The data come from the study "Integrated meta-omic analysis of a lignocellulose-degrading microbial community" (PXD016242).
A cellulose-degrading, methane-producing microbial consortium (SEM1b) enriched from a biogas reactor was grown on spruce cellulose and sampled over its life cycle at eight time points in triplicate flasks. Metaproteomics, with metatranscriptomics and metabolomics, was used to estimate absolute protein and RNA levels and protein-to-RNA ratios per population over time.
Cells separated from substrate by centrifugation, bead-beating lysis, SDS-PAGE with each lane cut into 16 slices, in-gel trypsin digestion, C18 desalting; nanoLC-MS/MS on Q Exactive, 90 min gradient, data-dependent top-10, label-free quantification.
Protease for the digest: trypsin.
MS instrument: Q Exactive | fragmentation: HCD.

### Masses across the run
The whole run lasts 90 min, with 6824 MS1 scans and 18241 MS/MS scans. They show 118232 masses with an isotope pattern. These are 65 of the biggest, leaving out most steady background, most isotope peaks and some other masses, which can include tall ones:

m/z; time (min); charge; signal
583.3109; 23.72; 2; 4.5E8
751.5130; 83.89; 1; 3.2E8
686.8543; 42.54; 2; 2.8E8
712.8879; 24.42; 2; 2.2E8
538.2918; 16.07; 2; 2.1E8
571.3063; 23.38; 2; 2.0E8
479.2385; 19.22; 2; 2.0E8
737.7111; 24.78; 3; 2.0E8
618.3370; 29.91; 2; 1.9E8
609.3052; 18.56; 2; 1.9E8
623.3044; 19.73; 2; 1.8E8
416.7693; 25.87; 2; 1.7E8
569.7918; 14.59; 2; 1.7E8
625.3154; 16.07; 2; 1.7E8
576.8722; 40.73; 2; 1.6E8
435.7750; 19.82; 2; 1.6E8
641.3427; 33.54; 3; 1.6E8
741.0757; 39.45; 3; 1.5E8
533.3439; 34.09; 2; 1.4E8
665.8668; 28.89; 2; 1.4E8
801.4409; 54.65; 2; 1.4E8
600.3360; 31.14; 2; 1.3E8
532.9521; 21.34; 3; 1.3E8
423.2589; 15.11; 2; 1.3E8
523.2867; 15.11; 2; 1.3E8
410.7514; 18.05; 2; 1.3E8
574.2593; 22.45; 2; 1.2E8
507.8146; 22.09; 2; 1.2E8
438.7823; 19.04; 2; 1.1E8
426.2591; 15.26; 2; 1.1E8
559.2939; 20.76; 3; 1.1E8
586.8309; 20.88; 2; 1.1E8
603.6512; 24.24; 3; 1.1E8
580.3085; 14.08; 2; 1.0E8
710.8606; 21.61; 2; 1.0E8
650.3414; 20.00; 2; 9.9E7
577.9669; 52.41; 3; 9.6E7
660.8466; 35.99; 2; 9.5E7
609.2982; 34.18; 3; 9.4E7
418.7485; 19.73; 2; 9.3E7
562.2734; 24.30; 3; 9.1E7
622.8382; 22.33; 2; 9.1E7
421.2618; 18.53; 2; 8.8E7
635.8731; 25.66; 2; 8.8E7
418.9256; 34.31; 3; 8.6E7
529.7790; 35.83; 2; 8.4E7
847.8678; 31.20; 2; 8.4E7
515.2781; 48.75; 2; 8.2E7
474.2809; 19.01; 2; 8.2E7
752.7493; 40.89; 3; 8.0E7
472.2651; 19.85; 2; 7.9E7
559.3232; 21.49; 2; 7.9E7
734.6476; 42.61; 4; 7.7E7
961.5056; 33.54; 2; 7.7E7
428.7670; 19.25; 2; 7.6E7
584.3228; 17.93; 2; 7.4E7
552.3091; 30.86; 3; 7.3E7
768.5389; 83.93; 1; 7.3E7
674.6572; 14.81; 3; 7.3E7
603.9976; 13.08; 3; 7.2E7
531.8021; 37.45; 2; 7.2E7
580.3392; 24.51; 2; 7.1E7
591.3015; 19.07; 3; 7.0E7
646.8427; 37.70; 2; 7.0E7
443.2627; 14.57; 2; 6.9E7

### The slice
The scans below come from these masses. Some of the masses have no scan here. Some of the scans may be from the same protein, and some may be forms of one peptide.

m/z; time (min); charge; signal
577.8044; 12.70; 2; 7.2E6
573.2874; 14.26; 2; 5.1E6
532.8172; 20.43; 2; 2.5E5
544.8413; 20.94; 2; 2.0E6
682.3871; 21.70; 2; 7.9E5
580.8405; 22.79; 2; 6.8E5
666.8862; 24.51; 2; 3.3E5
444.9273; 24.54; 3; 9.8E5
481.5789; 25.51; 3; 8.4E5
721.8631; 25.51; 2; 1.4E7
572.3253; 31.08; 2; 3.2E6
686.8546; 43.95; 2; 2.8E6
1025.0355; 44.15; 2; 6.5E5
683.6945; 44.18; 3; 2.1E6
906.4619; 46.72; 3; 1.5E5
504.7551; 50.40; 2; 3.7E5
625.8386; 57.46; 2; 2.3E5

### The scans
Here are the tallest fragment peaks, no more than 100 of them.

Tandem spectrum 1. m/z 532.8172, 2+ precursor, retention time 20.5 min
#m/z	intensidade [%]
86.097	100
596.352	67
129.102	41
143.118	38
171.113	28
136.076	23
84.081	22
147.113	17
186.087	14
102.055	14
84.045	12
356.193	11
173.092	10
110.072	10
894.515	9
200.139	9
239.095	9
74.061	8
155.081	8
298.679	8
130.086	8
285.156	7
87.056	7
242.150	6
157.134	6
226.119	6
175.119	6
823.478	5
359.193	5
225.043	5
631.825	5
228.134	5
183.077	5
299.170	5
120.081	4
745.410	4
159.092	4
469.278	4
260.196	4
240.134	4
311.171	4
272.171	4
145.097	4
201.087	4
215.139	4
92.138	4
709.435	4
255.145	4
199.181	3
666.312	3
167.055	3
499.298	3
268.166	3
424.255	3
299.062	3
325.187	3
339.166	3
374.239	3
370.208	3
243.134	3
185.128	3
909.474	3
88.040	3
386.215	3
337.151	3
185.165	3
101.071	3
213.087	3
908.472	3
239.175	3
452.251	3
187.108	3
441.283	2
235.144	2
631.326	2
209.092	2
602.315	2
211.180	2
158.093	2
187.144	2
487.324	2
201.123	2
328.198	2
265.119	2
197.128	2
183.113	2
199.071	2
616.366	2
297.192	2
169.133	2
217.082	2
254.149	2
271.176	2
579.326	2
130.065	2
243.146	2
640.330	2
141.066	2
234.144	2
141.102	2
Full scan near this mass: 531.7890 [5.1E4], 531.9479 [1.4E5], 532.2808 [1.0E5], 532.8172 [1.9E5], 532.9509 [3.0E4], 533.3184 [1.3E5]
Top hit: AVANIPGAVPR
Est. probability: 0.99
Could also be: none close
Peak labels:
| m/z | ion |
|---|---|
| 86.10 | imm L/I |
| 596.35 | y6 |
| 143.12 | a2 |
| 171.11 | b2 |
| 186.09 | int(AN) |
| 356.19 | b4 |
| 894.52 | y9 |
| 200.14 | int(NI-CO) |
| 155.08 | int(PG) |
| 298.68 | y6²⁺ |
| 285.16 | int(VAN) |
| 87.06 | imm N |
| 242.15 | b3 |
| 226.12 | int(PGA) |
| 175.12 | y1 |
| 823.48 | y8 |
| 228.13 | int(NI) |
| 299.17 | int(ANI) |
| 469.28 | b5 |
| 272.17 | y2 |
| 709.44 | y7 |
| 255.15 | y2-NH3 |
| 499.30 | y5 |
| 268.17 | int(IPG) |
| 325.19 | int(NIP) |
| 339.17 | b4-NH3 |
| 452.25 | b5-NH3 |
| 441.28 | a5 |
| 158.09 | y1-NH3 |
| 328.20 | a4 |
| 197.13 | int(VP) |
| 169.13 | int(VP-CO) |
| 579.33 | y6-NH3 |

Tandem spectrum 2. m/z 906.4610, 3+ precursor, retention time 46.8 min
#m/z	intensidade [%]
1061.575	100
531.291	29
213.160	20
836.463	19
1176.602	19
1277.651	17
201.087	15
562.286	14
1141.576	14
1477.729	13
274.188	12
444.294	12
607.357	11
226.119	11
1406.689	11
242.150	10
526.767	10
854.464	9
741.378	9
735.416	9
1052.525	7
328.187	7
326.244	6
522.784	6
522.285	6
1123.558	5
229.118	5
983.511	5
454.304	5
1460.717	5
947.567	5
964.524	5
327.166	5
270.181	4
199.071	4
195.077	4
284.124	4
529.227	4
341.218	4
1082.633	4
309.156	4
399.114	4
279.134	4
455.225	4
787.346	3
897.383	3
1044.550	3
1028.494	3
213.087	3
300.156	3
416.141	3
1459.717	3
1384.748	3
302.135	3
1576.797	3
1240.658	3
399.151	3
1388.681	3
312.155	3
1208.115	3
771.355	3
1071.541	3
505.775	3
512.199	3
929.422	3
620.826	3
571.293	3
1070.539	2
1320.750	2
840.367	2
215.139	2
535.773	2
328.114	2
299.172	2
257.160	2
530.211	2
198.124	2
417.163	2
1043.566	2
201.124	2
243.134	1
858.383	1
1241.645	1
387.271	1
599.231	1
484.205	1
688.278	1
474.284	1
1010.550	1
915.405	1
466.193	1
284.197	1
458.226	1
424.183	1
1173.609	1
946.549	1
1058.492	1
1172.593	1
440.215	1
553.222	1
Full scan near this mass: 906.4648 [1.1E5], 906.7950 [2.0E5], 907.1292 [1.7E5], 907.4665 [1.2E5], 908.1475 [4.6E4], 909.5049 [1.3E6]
Top hit: IVLQGN[+0.9840]DIESAVAETDPQTQYGIVR
Est. probability: 0.90
Could also be: IVLQ[+0.9840]GNDIESAVAETDPQTQYGIVR (0.05)
Peak labels for the first candidate:
| m/z | ion |
|---|---|
| 1061.58 | y9 |
| 531.29 | y9²⁺ |
| 213.16 | b2 |
| 836.46 | y7 |
| 1176.60 | y10 |
| 1277.65 | y11 |
| 201.09 | int(AE) |
| 1141.58 | b11 |
| 1477.73 | y13 |
| 274.19 | y2 |
| 444.29 | y4 |
| 607.36 | y5 |
| 226.12 | int(PQ) |
| 1406.69 | y12 |
| 242.15 | int(LQ) |
| 854.46 | b8 |
| 741.38 | b7 |
| 735.42 | y6 |
| 1052.53 | b10-H2O |
| 326.24 | b3 |
| 522.78 | y9-H2O²⁺ iso1 |
| 522.29 | y9-H2O²⁺ |
| 1123.56 | b11-H2O |
| 229.12 | int(DI) |
| 983.51 | b9 |
| 454.30 | b4 |
| 1460.72 | y13-H2O iso1 |
| 964.52 | y8 |
| 327.17 | int(PQT) |
| 270.18 | int(GIV) |
| 284.12 | int(AET-H2O) |
| 341.22 | int(VLQ) |
| 309.16 | int(PQT-H2O) |
| 455.23 | int(PQTQ) |
| 1044.55 | y9-NH3 |
| 213.09 | int(DP) |
| 300.16 | int(VAE) |
| 416.14 | int(QGN[+0.9840]D) |
| 1459.72 | y13-H2O |
| 302.14 | int(AET) |
| 1576.80 | y14 |
| 1388.68 | y12-H2O |
| 1071.54 | b10 iso1 |
| 1070.54 | b10 |
| 215.14 | int(IE-CO) |
| 299.17 | int(LQG) |
| 257.16 | y2-NH3 |
| 198.12 | int(PQ-CO) |
| 417.16 | int(AETD) |
| 1043.57 | y9-H2O |
| 201.12 | int(DI-CO) |
| 243.13 | int(IE) |
| 387.27 | y3 |

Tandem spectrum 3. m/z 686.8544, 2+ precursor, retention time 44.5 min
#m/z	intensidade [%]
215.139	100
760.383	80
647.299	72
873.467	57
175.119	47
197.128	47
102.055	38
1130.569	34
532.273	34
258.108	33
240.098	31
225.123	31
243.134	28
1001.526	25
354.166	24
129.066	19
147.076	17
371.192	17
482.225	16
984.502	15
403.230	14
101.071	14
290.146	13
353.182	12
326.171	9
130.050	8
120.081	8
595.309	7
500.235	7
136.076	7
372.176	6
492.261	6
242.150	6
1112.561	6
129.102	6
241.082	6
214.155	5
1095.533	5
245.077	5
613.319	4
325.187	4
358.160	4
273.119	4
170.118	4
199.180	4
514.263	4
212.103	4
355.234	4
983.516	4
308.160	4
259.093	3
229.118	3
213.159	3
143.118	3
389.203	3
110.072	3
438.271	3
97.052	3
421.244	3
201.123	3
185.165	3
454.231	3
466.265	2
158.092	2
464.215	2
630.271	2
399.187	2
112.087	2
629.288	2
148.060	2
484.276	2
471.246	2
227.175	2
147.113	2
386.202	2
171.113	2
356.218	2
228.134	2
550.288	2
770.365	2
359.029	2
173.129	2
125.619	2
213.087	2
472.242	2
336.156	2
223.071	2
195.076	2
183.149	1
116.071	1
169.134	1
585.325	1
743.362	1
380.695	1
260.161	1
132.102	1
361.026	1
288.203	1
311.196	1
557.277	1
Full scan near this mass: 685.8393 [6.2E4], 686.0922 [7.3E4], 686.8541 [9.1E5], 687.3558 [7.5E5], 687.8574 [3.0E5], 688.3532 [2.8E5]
Top hit: unknown

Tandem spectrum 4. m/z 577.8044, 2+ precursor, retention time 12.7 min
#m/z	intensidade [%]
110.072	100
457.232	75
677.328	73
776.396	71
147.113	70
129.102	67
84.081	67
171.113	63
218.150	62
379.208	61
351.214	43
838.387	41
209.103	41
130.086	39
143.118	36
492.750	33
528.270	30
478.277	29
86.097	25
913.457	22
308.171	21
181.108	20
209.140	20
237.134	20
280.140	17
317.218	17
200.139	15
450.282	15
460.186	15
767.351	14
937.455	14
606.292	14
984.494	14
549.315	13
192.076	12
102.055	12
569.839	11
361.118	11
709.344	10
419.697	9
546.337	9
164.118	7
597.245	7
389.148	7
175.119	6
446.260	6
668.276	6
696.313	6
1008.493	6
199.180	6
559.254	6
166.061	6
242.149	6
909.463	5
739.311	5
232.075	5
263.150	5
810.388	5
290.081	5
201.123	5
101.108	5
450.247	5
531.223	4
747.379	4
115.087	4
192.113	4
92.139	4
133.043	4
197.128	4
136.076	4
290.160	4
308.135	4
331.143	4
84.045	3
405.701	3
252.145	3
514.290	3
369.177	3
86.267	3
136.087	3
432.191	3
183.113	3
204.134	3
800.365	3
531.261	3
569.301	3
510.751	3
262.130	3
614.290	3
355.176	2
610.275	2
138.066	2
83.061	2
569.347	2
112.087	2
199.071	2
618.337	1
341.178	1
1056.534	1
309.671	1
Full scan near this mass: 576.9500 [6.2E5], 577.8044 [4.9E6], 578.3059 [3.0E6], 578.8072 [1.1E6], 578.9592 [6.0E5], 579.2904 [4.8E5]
Top hit: VAAHVAC[+57.0215]EVAK
Est. probability: 0.99
Could also be: none close
Peak labels:
| m/z | ion |
|---|---|
| 110.07 | imm H |
| 457.23 | y8²⁺ |
| 677.33 | y6 |
| 776.40 | y7 |
| 147.11 | y1 |
| 129.10 | y1-H2O |
| 84.08 | imm K-NH3 |
| 171.11 | b2 |
| 218.15 | y2 |
| 379.21 | b4 |
| 351.21 | a4 |
| 838.39 | b8 |
| 209.10 | int(AH) |
| 130.09 | y1-NH3 |
| 143.12 | a2 |
| 492.75 | y9²⁺ |
| 528.27 | y10²⁺ |
| 478.28 | b5 |
| 913.46 | y8 |
| 308.17 | int(AHV) |
| 181.11 | int(AH-CO) |
| 209.14 | int(HV-CO) |
| 237.13 | int(HV) |
| 280.14 | int(AAH) |
| 317.22 | y3 |
| 200.14 | y2-H2O |
| 450.28 | a5 |
| 460.19 | int(VAC[+57.0215]E) |
| 937.46 | b9 |
| 606.29 | y5 |
| 984.49 | y9 |
| 549.32 | b6 |
| 102.06 | imm E |
| 361.12 | int(AC[+57.0215]E) |
| 709.34 | b7 |
| 419.70 | b8²⁺ |
| 389.15 | int(C[+57.0215]EV) |
| 446.26 | y4 |
| 1008.49 | b10 |
| 242.15 | b3 |
| 909.46 | a9 |
| 232.08 | int(AC[+57.0215]) |
| 810.39 | a8 |
| 290.08 | int(C[+57.0215]E) |
| 201.12 | y2-NH3 |
| 101.11 | imm K |
| 133.04 | imm C(cam) |
| 331.14 | int(VAC[+57.0215]) |
| 84.05 | imm E-H2O |
| 355.18 | b7²⁺ |

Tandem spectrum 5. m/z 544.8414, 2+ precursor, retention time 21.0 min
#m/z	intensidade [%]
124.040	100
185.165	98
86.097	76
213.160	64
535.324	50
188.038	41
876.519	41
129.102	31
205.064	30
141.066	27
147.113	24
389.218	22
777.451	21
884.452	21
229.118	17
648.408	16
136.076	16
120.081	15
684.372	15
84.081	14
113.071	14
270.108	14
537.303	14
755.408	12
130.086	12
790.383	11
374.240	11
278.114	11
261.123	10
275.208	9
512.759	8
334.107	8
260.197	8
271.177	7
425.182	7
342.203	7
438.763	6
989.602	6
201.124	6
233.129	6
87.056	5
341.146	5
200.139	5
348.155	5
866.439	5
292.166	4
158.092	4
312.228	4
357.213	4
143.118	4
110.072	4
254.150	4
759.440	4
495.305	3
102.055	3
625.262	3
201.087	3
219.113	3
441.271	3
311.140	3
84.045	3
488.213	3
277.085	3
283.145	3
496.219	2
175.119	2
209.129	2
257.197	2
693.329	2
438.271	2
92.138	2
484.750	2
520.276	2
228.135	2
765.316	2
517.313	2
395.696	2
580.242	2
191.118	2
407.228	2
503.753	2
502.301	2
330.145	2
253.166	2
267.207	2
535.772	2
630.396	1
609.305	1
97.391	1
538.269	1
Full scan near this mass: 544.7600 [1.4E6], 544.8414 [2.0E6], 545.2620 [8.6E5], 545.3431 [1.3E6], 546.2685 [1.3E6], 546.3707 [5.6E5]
Top hit: VLVEIPYKK
Est. probability: 0.99
Could also be: none close
Peak labels:
| m/z | ion |
|---|---|
| 185.17 | a2 |
| 86.10 | imm L/I |
| 213.16 | b2 |
| 535.32 | y4 |
| 876.52 | y7 |
| 129.10 | y1-H2O |
| 147.11 | y1 |
| 389.22 | int(PYK) |
| 777.45 | y6 |
| 229.12 | int(VE) |
| 648.41 | y5 |
| 136.08 | imm Y |
| 84.08 | imm K-NH3 |
| 130.09 | y1-NH3 |
| 261.12 | int(PY) |
| 275.21 | y2 |
| 342.20 | int(LVE) |
| 438.76 | y7²⁺ |
| 989.60 | y8 |
| 201.12 | int(VE-CO) |
| 233.13 | int(PY-CO) |
| 292.17 | int(YK) |
| 312.23 | b3 |
| 759.44 | y6-H2O |
| 495.31 | y8²⁺ |
| 102.06 | imm E |
| 441.27 | b4 |
| 84.05 | imm E-H2O |
| 257.20 | y2-H2O |
| 438.27 | y3 |
| 517.31 | y4-H2O |
| 502.30 | int(IPYK) |

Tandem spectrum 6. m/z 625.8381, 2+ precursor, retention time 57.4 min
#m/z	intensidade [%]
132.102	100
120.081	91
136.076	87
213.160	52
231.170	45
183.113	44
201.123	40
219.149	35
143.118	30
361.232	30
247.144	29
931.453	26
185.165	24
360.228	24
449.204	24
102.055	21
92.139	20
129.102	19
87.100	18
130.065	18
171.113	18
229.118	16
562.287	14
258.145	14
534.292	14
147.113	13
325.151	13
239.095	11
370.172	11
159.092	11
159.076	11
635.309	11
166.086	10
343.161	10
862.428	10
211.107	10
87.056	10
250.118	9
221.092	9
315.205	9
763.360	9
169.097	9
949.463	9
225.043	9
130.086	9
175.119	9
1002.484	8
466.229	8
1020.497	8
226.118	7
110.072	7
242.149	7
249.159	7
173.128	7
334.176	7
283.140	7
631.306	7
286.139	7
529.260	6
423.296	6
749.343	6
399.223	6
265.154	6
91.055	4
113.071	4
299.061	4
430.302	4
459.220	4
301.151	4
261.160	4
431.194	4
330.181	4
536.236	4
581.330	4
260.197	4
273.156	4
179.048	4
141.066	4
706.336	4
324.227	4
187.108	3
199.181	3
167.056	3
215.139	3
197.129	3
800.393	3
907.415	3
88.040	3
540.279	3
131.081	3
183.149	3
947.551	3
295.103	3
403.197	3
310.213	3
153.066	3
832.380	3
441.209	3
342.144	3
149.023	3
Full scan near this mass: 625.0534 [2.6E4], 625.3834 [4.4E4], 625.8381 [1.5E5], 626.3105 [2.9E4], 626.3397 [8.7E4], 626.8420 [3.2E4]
Top hit: YGIDISGGVSAVL
Est. probability: 0.99
Could also be: none close
Peak labels:
| m/z | ion |
|---|---|
| 132.10 | y1 |
| 136.08 | imm Y |
| 213.16 | y2-H2O |
| 231.17 | y2 |
| 931.45 | b10-H2O |
| 449.20 | b4 |
| 562.29 | b5 |
| 258.15 | int(ISG) |
| 534.29 | a5 |
| 862.43 | b9 |
| 221.09 | b2 |
| 763.36 | b8 |
| 949.46 | b10 |
| 1002.48 | b11-H2O |
| 1020.50 | b11 |
| 334.18 | b3 |
| 631.31 | b6-H2O |
| 286.14 | int(GID) |
| 399.22 | int(GIDI) |
| 301.15 | int(SGGV) |
| 431.19 | b4-H2O |
| 706.34 | b7 |
| 88.04 | imm D |

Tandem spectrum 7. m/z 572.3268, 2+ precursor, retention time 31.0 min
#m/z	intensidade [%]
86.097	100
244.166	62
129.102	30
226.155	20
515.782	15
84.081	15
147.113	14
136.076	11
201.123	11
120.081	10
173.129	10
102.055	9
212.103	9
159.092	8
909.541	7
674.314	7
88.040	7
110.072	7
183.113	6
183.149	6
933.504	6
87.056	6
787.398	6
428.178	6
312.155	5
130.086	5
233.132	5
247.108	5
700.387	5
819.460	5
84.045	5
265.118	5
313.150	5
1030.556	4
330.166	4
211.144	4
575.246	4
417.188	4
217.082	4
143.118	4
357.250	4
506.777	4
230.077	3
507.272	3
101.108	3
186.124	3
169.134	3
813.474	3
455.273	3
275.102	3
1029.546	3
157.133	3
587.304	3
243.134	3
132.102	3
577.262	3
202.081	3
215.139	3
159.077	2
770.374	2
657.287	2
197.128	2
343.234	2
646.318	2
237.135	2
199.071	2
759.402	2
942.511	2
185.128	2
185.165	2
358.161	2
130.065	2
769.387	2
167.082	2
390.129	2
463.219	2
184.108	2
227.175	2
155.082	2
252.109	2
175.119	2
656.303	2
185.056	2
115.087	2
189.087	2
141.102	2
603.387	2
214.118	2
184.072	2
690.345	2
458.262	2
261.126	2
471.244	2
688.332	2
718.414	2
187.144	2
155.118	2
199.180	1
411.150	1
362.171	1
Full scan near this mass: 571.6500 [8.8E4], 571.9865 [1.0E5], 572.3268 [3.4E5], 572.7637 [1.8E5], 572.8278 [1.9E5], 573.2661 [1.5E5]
Top hit: IPNTDFVIPK
Est. probability: 0.99
Could also be: none close
Peak labels:
| m/z | ion |
|---|---|
| 86.10 | imm L/I |
| 244.17 | y2 |
| 129.10 | y1-H2O |
| 226.16 | y2-H2O |
| 515.78 | y9²⁺ |
| 84.08 | imm K-NH3 |
| 147.11 | y1 |
| 120.08 | imm F |
| 212.10 | int(PN) |
| 674.31 | int(PNTDFV) |
| 88.04 | imm D |
| 183.15 | a2 |
| 933.50 | y8 |
| 87.06 | imm N |
| 787.40 | b7 |
| 428.18 | int(PNTD) |
| 130.09 | y1-NH3 |
| 819.46 | y7 |
| 313.15 | int(PNT) |
| 1030.56 | y9 |
| 211.14 | b2 |
| 575.25 | int(PNTDF) |
| 217.08 | int(TD) |
| 357.25 | y3 |
| 506.78 | y9-H2O²⁺ |
| 507.27 | y9-NH3²⁺ |
| 101.11 | imm K |
| 770.37 | b7-NH3 |
| 199.07 | int(TD-H2O) |
| 759.40 | a7 |
| 769.39 | b7-H2O |
| 463.22 | int(TDFV) |
| 184.11 | int(PN-CO) |
| 189.09 | int(TD-CO) |
| 603.39 | y5 |
| 688.33 | b6 |
| 718.41 | y6 |
| 362.17 | int(DFV) |

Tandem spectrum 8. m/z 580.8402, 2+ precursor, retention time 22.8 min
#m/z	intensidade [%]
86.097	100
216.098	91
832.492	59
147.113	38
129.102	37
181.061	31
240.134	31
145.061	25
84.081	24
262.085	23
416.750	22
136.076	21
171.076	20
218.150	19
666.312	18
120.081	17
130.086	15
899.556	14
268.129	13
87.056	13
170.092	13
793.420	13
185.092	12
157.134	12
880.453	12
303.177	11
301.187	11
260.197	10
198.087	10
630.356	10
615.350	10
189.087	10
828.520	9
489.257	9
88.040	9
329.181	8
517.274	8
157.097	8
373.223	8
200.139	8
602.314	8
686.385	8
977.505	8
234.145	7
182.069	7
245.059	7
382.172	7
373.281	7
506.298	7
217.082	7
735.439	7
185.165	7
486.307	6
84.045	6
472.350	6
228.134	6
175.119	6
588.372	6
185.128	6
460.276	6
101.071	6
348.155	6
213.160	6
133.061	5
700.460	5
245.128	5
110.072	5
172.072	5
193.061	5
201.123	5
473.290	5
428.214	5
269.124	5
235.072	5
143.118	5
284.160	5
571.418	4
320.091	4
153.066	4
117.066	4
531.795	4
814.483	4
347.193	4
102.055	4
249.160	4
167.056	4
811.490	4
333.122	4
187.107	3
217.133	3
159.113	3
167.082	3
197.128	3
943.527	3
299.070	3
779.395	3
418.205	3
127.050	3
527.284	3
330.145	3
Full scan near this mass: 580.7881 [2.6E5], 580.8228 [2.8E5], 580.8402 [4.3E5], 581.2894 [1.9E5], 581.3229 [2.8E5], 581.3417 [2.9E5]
Top hit: SGALPFKLEAK
Est. probability: 0.99
Could also be: none close
Peak labels:
| m/z | ion |
|---|---|
| 86.10 | imm L/I |
| 216.10 | b3 |
| 832.49 | y7 |
| 147.11 | y1 |
| 129.10 | y1-H2O |
| 145.06 | b2 |
| 84.08 | imm K-NH3 |
| 416.75 | y7²⁺ |
| 218.15 | y2 |
| 120.08 | imm F |
| 130.09 | y1-NH3 |
| 301.19 | a4 |
| 198.09 | b3-H2O |
| 615.35 | int(PFKLE) |
| 329.18 | b4 |
| 373.22 | int(PFK) |
| 200.14 | y2-H2O |
| 686.39 | int(PFKLEA) |
| 735.44 | y6 |
| 486.31 | int(LPFK) |
| 84.05 | imm E-H2O |
| 588.37 | y5 |
| 460.28 | y4 |
| 201.12 | y2-NH3 |
| 473.29 | y8²⁺ |
| 117.07 | a2 |
| 814.48 | b8 |
| 347.19 | y3 |
| 102.06 | imm E |
| 943.53 | b9 |
| 127.05 | b2-H2O |

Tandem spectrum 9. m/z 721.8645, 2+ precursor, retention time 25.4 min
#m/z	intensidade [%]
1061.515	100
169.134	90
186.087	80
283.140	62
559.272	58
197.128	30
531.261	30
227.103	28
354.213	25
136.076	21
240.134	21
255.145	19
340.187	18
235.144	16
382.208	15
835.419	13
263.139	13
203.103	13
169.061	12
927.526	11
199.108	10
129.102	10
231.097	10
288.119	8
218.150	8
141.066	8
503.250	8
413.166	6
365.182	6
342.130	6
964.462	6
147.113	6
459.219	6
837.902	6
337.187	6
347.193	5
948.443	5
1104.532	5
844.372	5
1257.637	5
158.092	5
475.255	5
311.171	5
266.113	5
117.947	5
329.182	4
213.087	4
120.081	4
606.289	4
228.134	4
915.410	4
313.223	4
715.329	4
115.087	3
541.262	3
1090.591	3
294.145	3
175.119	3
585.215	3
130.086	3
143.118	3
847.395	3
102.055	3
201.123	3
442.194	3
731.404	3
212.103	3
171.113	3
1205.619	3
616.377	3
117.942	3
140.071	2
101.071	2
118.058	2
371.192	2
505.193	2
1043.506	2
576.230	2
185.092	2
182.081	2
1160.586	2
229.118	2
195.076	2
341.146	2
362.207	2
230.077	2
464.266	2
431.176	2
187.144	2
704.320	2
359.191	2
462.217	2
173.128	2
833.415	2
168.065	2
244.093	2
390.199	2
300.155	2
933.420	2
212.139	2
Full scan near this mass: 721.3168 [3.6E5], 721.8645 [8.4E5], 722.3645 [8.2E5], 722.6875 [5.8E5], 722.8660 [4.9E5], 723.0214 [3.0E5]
Top hit: ANPVPEIYPDEAK
Est. probability: 0.99
Could also be: none close
Peak labels:
| m/z | ion |
|---|---|
| 1061.52 | y9 |
| 169.13 | int(PV-CO) |
| 186.09 | b2 |
| 283.14 | b3 |
| 559.27 | y5 |
| 197.13 | int(PV) |
| 531.26 | y9²⁺ |
| 227.10 | int(PE) |
| 354.21 | a4 |
| 136.08 | imm Y |
| 255.15 | a3 |
| 340.19 | int(PEI) |
| 382.21 | b4 |
| 835.42 | y7 |
| 169.06 | b2-NH3 |
| 199.11 | int(PE-CO) |
| 129.10 | y1-H2O |
| 218.15 | y2 |
| 503.25 | int(PEIY) |
| 413.17 | int(PDEA) |
| 365.18 | b4-NH3 |
| 342.13 | int(PDE) |
| 964.46 | y8 |
| 147.11 | y1 |
| 347.19 | y3 |
| 1257.64 | y11 |
| 158.09 | a2 |
| 311.17 | int(NPV) |
| 266.11 | b3-NH3 |
| 329.18 | y3-H2O |
| 213.09 | int(PD) |
| 715.33 | int(PEIYPD) |
| 541.26 | y5-H2O |
| 130.09 | y1-NH3 |
| 102.06 | imm E |
| 201.12 | y2-NH3 |
| 212.10 | int(NP) |
| 505.19 | int(YPDE) |
| 1043.51 | y9-H2O |
| 185.09 | int(PD-CO) |
| 1160.59 | y10 |
| 704.32 | y6-H2O |
| 462.22 | y4 |

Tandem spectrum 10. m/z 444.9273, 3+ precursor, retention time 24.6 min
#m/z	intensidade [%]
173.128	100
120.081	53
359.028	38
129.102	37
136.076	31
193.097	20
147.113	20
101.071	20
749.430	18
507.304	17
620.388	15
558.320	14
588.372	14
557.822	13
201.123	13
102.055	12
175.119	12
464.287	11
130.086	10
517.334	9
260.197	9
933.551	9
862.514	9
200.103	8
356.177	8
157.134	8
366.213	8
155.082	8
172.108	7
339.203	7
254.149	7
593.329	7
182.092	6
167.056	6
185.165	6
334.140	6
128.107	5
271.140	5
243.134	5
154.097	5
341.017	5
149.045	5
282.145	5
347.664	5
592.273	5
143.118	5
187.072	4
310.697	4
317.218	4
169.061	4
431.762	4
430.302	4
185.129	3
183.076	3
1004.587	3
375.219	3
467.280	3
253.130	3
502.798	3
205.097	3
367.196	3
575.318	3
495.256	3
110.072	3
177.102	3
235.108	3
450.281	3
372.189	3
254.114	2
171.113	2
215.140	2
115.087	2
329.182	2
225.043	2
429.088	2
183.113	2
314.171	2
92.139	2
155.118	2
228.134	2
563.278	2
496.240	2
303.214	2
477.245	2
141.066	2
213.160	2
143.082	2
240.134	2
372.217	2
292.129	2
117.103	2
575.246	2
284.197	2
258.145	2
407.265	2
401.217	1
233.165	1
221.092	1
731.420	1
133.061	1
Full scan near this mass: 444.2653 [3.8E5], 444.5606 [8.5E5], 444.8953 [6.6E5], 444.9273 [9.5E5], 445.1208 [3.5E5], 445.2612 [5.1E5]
Top hit: TVQAAIELGFKR
Est. probability: 0.99
Could also be: none close
Peak labels:
| m/z | ion |
|---|---|
| 173.13 | a2 |
| 120.08 | imm F |
| 101.07 | imm Q |
| 749.43 | y6 |
| 507.30 | y4 |
| 620.39 | y5 |
| 558.32 | y10-H2O²⁺ iso1 |
| 557.82 | y10-H2O²⁺ |
| 201.12 | b2 |
| 102.06 | imm E |
| 175.12 | y1 |
| 933.55 | y8 |
| 862.51 | y7 |
| 200.10 | int(QA) |
| 157.13 | int(AI-CO) |
| 366.21 | y6-H2O²⁺ |
| 172.11 | int(QA-CO) |
| 271.14 | int(QAA) |
| 243.13 | int(IE) |
| 143.12 | int(LG-CO) |
| 310.70 | y5²⁺ |
| 431.76 | y7²⁺ |
| 185.13 | int(AI) |
| 1004.59 | y9 |
| 375.22 | y6²⁺ |
| 467.28 | y8²⁺ |
| 502.80 | y9²⁺ |
| 205.10 | int(GF) |
| 177.10 | int(GF-CO) |
| 450.28 | y3 |
| 171.11 | int(LG) |
| 215.14 | int(IE-CO) |
| 115.09 | int(AA-CO) |
| 329.18 | b3 |
| 183.11 | b2-H2O |
| 314.17 | int(AIE) |
| 228.13 | int(VQ) |
| 303.21 | y2 |
| 143.08 | int(AA) |
| 731.42 | y6-H2O |

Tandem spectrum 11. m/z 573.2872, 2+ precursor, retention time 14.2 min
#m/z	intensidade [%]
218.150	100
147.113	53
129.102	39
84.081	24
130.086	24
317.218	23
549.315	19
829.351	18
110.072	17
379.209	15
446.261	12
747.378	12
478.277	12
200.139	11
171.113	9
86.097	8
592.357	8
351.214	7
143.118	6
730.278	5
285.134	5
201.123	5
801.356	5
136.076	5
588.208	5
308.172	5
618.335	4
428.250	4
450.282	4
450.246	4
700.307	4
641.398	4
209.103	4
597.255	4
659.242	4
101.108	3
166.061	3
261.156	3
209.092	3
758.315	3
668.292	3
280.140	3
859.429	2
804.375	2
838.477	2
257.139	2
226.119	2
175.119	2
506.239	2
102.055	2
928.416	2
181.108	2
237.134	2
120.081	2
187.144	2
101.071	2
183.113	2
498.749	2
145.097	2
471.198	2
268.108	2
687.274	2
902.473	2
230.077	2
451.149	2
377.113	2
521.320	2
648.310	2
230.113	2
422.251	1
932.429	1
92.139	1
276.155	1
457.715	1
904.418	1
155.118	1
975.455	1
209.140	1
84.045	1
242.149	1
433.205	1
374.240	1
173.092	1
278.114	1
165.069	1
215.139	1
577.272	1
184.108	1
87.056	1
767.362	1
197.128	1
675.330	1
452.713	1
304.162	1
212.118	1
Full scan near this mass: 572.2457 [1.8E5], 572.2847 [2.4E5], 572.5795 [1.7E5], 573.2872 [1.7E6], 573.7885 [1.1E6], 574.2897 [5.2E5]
Relative to scan 4, the neutral mass is about 9.03 Da lighter. The peaks in common include scan 4's b3, b4, b5, b6, y1, y2, y3 and y4. Shifted by that mass: scan 4's b7 to 700.31, b8 to 829.35, b9 to 928.42, y5 to 597.26, y6 to 668.29.
Top hit: VAAHVAC[+47.9847]EVAK
Est. probability: 0.90
Could also be: none close
Peak labels:
| m/z | ion |
|---|---|
| 218.15 | y2 |
| 147.11 | y1 |
| 129.10 | y1-H2O |
| 84.08 | imm K-NH3 |
| 130.09 | y1-NH3 |
| 317.22 | y3 |
| 549.32 | b6 |
| 829.35 | b8 |
| 110.07 | imm H |
| 379.21 | b4 |
| 446.26 | y4 |
| 478.28 | b5 |
| 200.14 | y2-H2O |
| 171.11 | b2 |
| 351.21 | a4 |
| 143.12 | a2 |
| 201.12 | y2-NH3 |
| 801.36 | a8 |
| 308.17 | int(AHV) |
| 428.25 | y4-H2O |
| 450.28 | a5 |
| 700.31 | b7 |
| 209.10 | int(AH) |
| 597.26 | y5 |
| 101.11 | imm K |
| 668.29 | y6 |
| 280.14 | int(AAH) |
| 102.06 | imm E |
| 928.42 | b9 |
| 181.11 | int(AH-CO) |
| 237.13 | int(HV) |
| 451.15 | int(VAC[+47.9847]E) |
| 521.32 | a6 |
| 904.42 | y8 |
| 975.46 | y9 |
| 209.14 | int(HV-CO) |
| 84.05 | imm E-H2O |
| 242.15 | b3 |
| 767.36 | y7 |
| 452.71 | y8²⁺ |

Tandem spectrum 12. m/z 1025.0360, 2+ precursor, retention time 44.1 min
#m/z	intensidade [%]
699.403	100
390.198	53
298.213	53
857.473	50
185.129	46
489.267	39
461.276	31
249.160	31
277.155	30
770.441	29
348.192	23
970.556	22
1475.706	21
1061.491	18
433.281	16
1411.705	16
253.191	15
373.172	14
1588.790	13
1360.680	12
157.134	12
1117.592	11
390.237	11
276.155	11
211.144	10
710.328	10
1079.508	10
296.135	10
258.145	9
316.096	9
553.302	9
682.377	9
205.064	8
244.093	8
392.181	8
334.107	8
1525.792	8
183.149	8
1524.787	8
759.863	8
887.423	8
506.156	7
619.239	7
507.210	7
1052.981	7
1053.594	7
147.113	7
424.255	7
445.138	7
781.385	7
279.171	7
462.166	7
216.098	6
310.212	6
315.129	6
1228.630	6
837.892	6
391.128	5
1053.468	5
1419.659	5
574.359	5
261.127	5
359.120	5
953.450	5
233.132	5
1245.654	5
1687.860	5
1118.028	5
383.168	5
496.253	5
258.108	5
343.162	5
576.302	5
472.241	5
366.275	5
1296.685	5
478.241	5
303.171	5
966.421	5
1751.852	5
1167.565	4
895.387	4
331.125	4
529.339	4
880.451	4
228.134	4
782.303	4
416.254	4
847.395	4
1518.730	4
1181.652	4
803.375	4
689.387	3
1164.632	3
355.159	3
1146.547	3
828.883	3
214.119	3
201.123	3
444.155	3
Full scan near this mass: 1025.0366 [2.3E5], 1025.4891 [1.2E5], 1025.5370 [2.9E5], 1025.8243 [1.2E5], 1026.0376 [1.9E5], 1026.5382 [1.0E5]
Top hit: IAIYLDDQM[+15.9949]ISAPIVNEK
Est. probability: 0.99
Could also be: none close
Peak labels:
| m/z | ion |
|---|---|
| 699.40 | y6 |
| 390.20 | y3 |
| 298.21 | b3 |
| 857.47 | y8 |
| 185.13 | b2 |
| 489.27 | y4 |
| 461.28 | b4 |
| 249.16 | int(IY-CO) |
| 277.16 | int(IY) |
| 770.44 | y7 |
| 348.19 | int(AIY) |
| 970.56 | y9 |
| 1475.71 | y13 |
| 1061.49 | b9-H2O |
| 433.28 | a4 |
| 1411.71 | y13-CH4SO |
| 373.17 | y3-NH3 |
| 1588.79 | y14 |
| 1360.68 | y12 |
| 157.13 | a2 |
| 1117.59 | y10 |
| 390.24 | int(IYL) |
| 276.16 | y2 |
| 211.14 | int(PI) |
| 1079.51 | b9 |
| 258.15 | y2-H2O |
| 553.30 | int(PIVNE) |
| 682.38 | y6-NH3 |
| 244.09 | int(DQ) |
| 392.18 | int(YLD) |
| 1525.79 | y14-CH4SO iso1 |
| 183.15 | int(PI-CO) |
| 1524.79 | y14-CH4SO |
| 506.16 | int(DDQM[+15.9949]) |
| 507.21 | int(YLDD) |
| 1053.59 | y10-CH4SO |
| 147.11 | y1 |
| 424.26 | int(PIVN) |
| 216.10 | int(DQ-CO) |
| 310.21 | int(PIV) |
| 1228.63 | y11-NH3 |
| 391.13 | int(DQM[+15.9949]) |
| 574.36 | b5 |
| 261.13 | int(M[+15.9949]I) |
| 359.12 | int(DDQ) |
| 233.13 | int(M[+15.9949]I-CO) |
| 1245.65 | y11 |
| 1687.86 | y15-CH4SO |
| 343.16 | int(VNE) |
| 472.24 | y4-NH3 |
| 1296.69 | y12-CH4SO |
| 1751.85 | y15 |
| 1181.65 | y11-CH4SO |
| 689.39 | b6 |
| 214.12 | int(VN) |
| 201.12 | int(IS) |

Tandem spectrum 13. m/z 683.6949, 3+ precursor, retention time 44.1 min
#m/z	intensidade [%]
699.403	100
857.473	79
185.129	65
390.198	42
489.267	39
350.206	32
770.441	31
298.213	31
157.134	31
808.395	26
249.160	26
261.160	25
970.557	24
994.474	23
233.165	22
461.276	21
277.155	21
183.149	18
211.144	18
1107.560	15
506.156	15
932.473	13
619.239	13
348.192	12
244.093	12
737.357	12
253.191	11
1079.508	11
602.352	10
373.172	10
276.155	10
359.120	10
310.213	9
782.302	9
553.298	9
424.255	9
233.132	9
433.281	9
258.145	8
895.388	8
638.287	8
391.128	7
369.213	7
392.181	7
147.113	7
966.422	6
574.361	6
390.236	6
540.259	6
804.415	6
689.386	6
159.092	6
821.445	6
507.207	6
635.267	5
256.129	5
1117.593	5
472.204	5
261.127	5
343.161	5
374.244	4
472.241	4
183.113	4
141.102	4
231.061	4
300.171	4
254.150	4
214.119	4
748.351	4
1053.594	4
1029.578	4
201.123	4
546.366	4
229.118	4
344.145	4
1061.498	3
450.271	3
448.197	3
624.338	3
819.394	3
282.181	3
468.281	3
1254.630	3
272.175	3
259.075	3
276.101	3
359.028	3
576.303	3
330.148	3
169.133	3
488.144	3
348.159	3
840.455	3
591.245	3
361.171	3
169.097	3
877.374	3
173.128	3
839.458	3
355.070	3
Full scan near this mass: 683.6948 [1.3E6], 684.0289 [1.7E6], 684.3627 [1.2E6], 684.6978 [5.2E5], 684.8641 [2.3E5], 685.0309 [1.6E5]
Same neutral mass as scan 12, at another charge and at about the same time. Recurring here: scan 12's y2, y3, y4, y6, y7, y8, y9 and y10.
Top hit: IAIYLDDQM[+15.9949]ISAPIVNEK
Est. probability: 0.99
Could also be: none close
Peak labels:
| m/z | ion |
|---|---|
| 699.40 | y6 |
| 857.47 | y8 |
| 185.13 | b2 |
| 390.20 | y3 |
| 489.27 | y4 |
| 350.21 | y6²⁺ |
| 770.44 | y7 |
| 298.21 | b3 |
| 157.13 | a2 |
| 249.16 | int(IY-CO) |
| 970.56 | y9 |
| 461.28 | b4 |
| 277.16 | int(IY) |
| 183.15 | int(PI-CO) |
| 211.14 | int(PI) |
| 506.16 | int(DDQM[+15.9949]) |
| 932.47 | b8 |
| 348.19 | int(AIY) |
| 244.09 | int(DQ) |
| 1079.51 | b9 |
| 602.35 | y5 |
| 373.17 | y3-NH3 |
| 276.16 | y2 |
| 359.12 | int(DDQ) |
| 310.21 | int(PIV) |
| 553.30 | int(PIVNE) |
| 424.26 | int(PIVN) |
| 233.13 | int(M[+15.9949]I-CO) |
| 433.28 | a4 |
| 258.15 | y2-H2O |
| 391.13 | int(DQM[+15.9949]) |
| 369.21 | int(ISAP) |
| 392.18 | int(YLD) |
| 147.11 | y1 |
| 574.36 | b5 |
| 390.24 | int(IYL) |
| 804.42 | b7 |
| 689.39 | b6 |
| 507.21 | int(YLDD) |
| 256.13 | int(SAP) |
| 1117.59 | y10 |
| 472.20 | int(LDDQ) |
| 261.13 | int(M[+15.9949]I) |
| 343.16 | int(VNE) |
| 472.24 | y4-NH3 |
| 183.11 | int(IS-H2O) |
| 141.10 | int(AP-CO) |
| 231.06 | int(DD) |
| 214.12 | int(VN) |
| 1053.59 | y10-CH4SO |
| 201.12 | int(IS) |
| 546.37 | a5 |
| 229.12 | int(LD) |
| 344.15 | int(LDD) |
| 1061.50 | b9-H2O |
| 282.18 | int(API) |
| 276.10 | int(QM[+15.9949]) |
| 330.15 | int(M[+15.9949]IS-H2O) |
| 348.16 | int(M[+15.9949]IS) |
| 840.46 | y8-H2O iso1 |
| 169.10 | int(AP) |
| 173.13 | int(IS-CO) |
| 839.46 | y8-H2O |

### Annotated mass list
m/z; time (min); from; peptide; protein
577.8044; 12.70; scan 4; VAAHVAC[+57.0215]EVAK; ytsJ
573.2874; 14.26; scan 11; VAAHVAC[+47.9847]EVAK; ytsJ
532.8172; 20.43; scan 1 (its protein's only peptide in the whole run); AVANIPGAVPR; Alanine dehydrogenase (A0A1H2QAR3) (rests on one peptide)
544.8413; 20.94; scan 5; VLVEIPYKK; secD
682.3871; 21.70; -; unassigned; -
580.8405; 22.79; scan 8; SGALPFKLEAK; secD
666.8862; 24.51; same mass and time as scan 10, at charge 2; TVQAAIELGFKR; secD
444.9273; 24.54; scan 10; TVQAAIELGFKR; secD
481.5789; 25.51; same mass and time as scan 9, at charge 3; ANPVPEIYPDEAK; ytsJ
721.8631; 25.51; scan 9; ANPVPEIYPDEAK; ytsJ
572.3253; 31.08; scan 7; IPNTDFVIPK; secD
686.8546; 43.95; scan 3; unassigned; -
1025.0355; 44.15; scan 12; IAIYLDDQM[+15.9949]ISAPIVNEK; secD
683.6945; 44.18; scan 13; IAIYLDDQM[+15.9949]ISAPIVNEK; secD
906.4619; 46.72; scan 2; IVLQGN[+0.9840]DIESAVAETDPQTQYGIVR (site uncertain); secD
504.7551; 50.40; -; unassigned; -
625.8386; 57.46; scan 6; YGIDISGGVSAVL; secD

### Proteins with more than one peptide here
- Scans 2, 5, 6, 7, 8, 10, 12 and 13: 7 peptides of Protein translocase subunit SecD (secD, A3DDV9, Acetivibrio thermocellus). These scans cover residues 29-38, 45-57, 100-108, 151-175, 198-215, 247-257 and 357-368 of its 445 residues.
- Scans 4, 9 and 11: 2 peptides of NADP-dependent malic enzyme (Conversion of malate into pyruvate) (ytsJ, F4LVC1, Tepidanaerobacter acetatoxydans). These scans cover residues 284-296 and 370-380 of its 404 residues.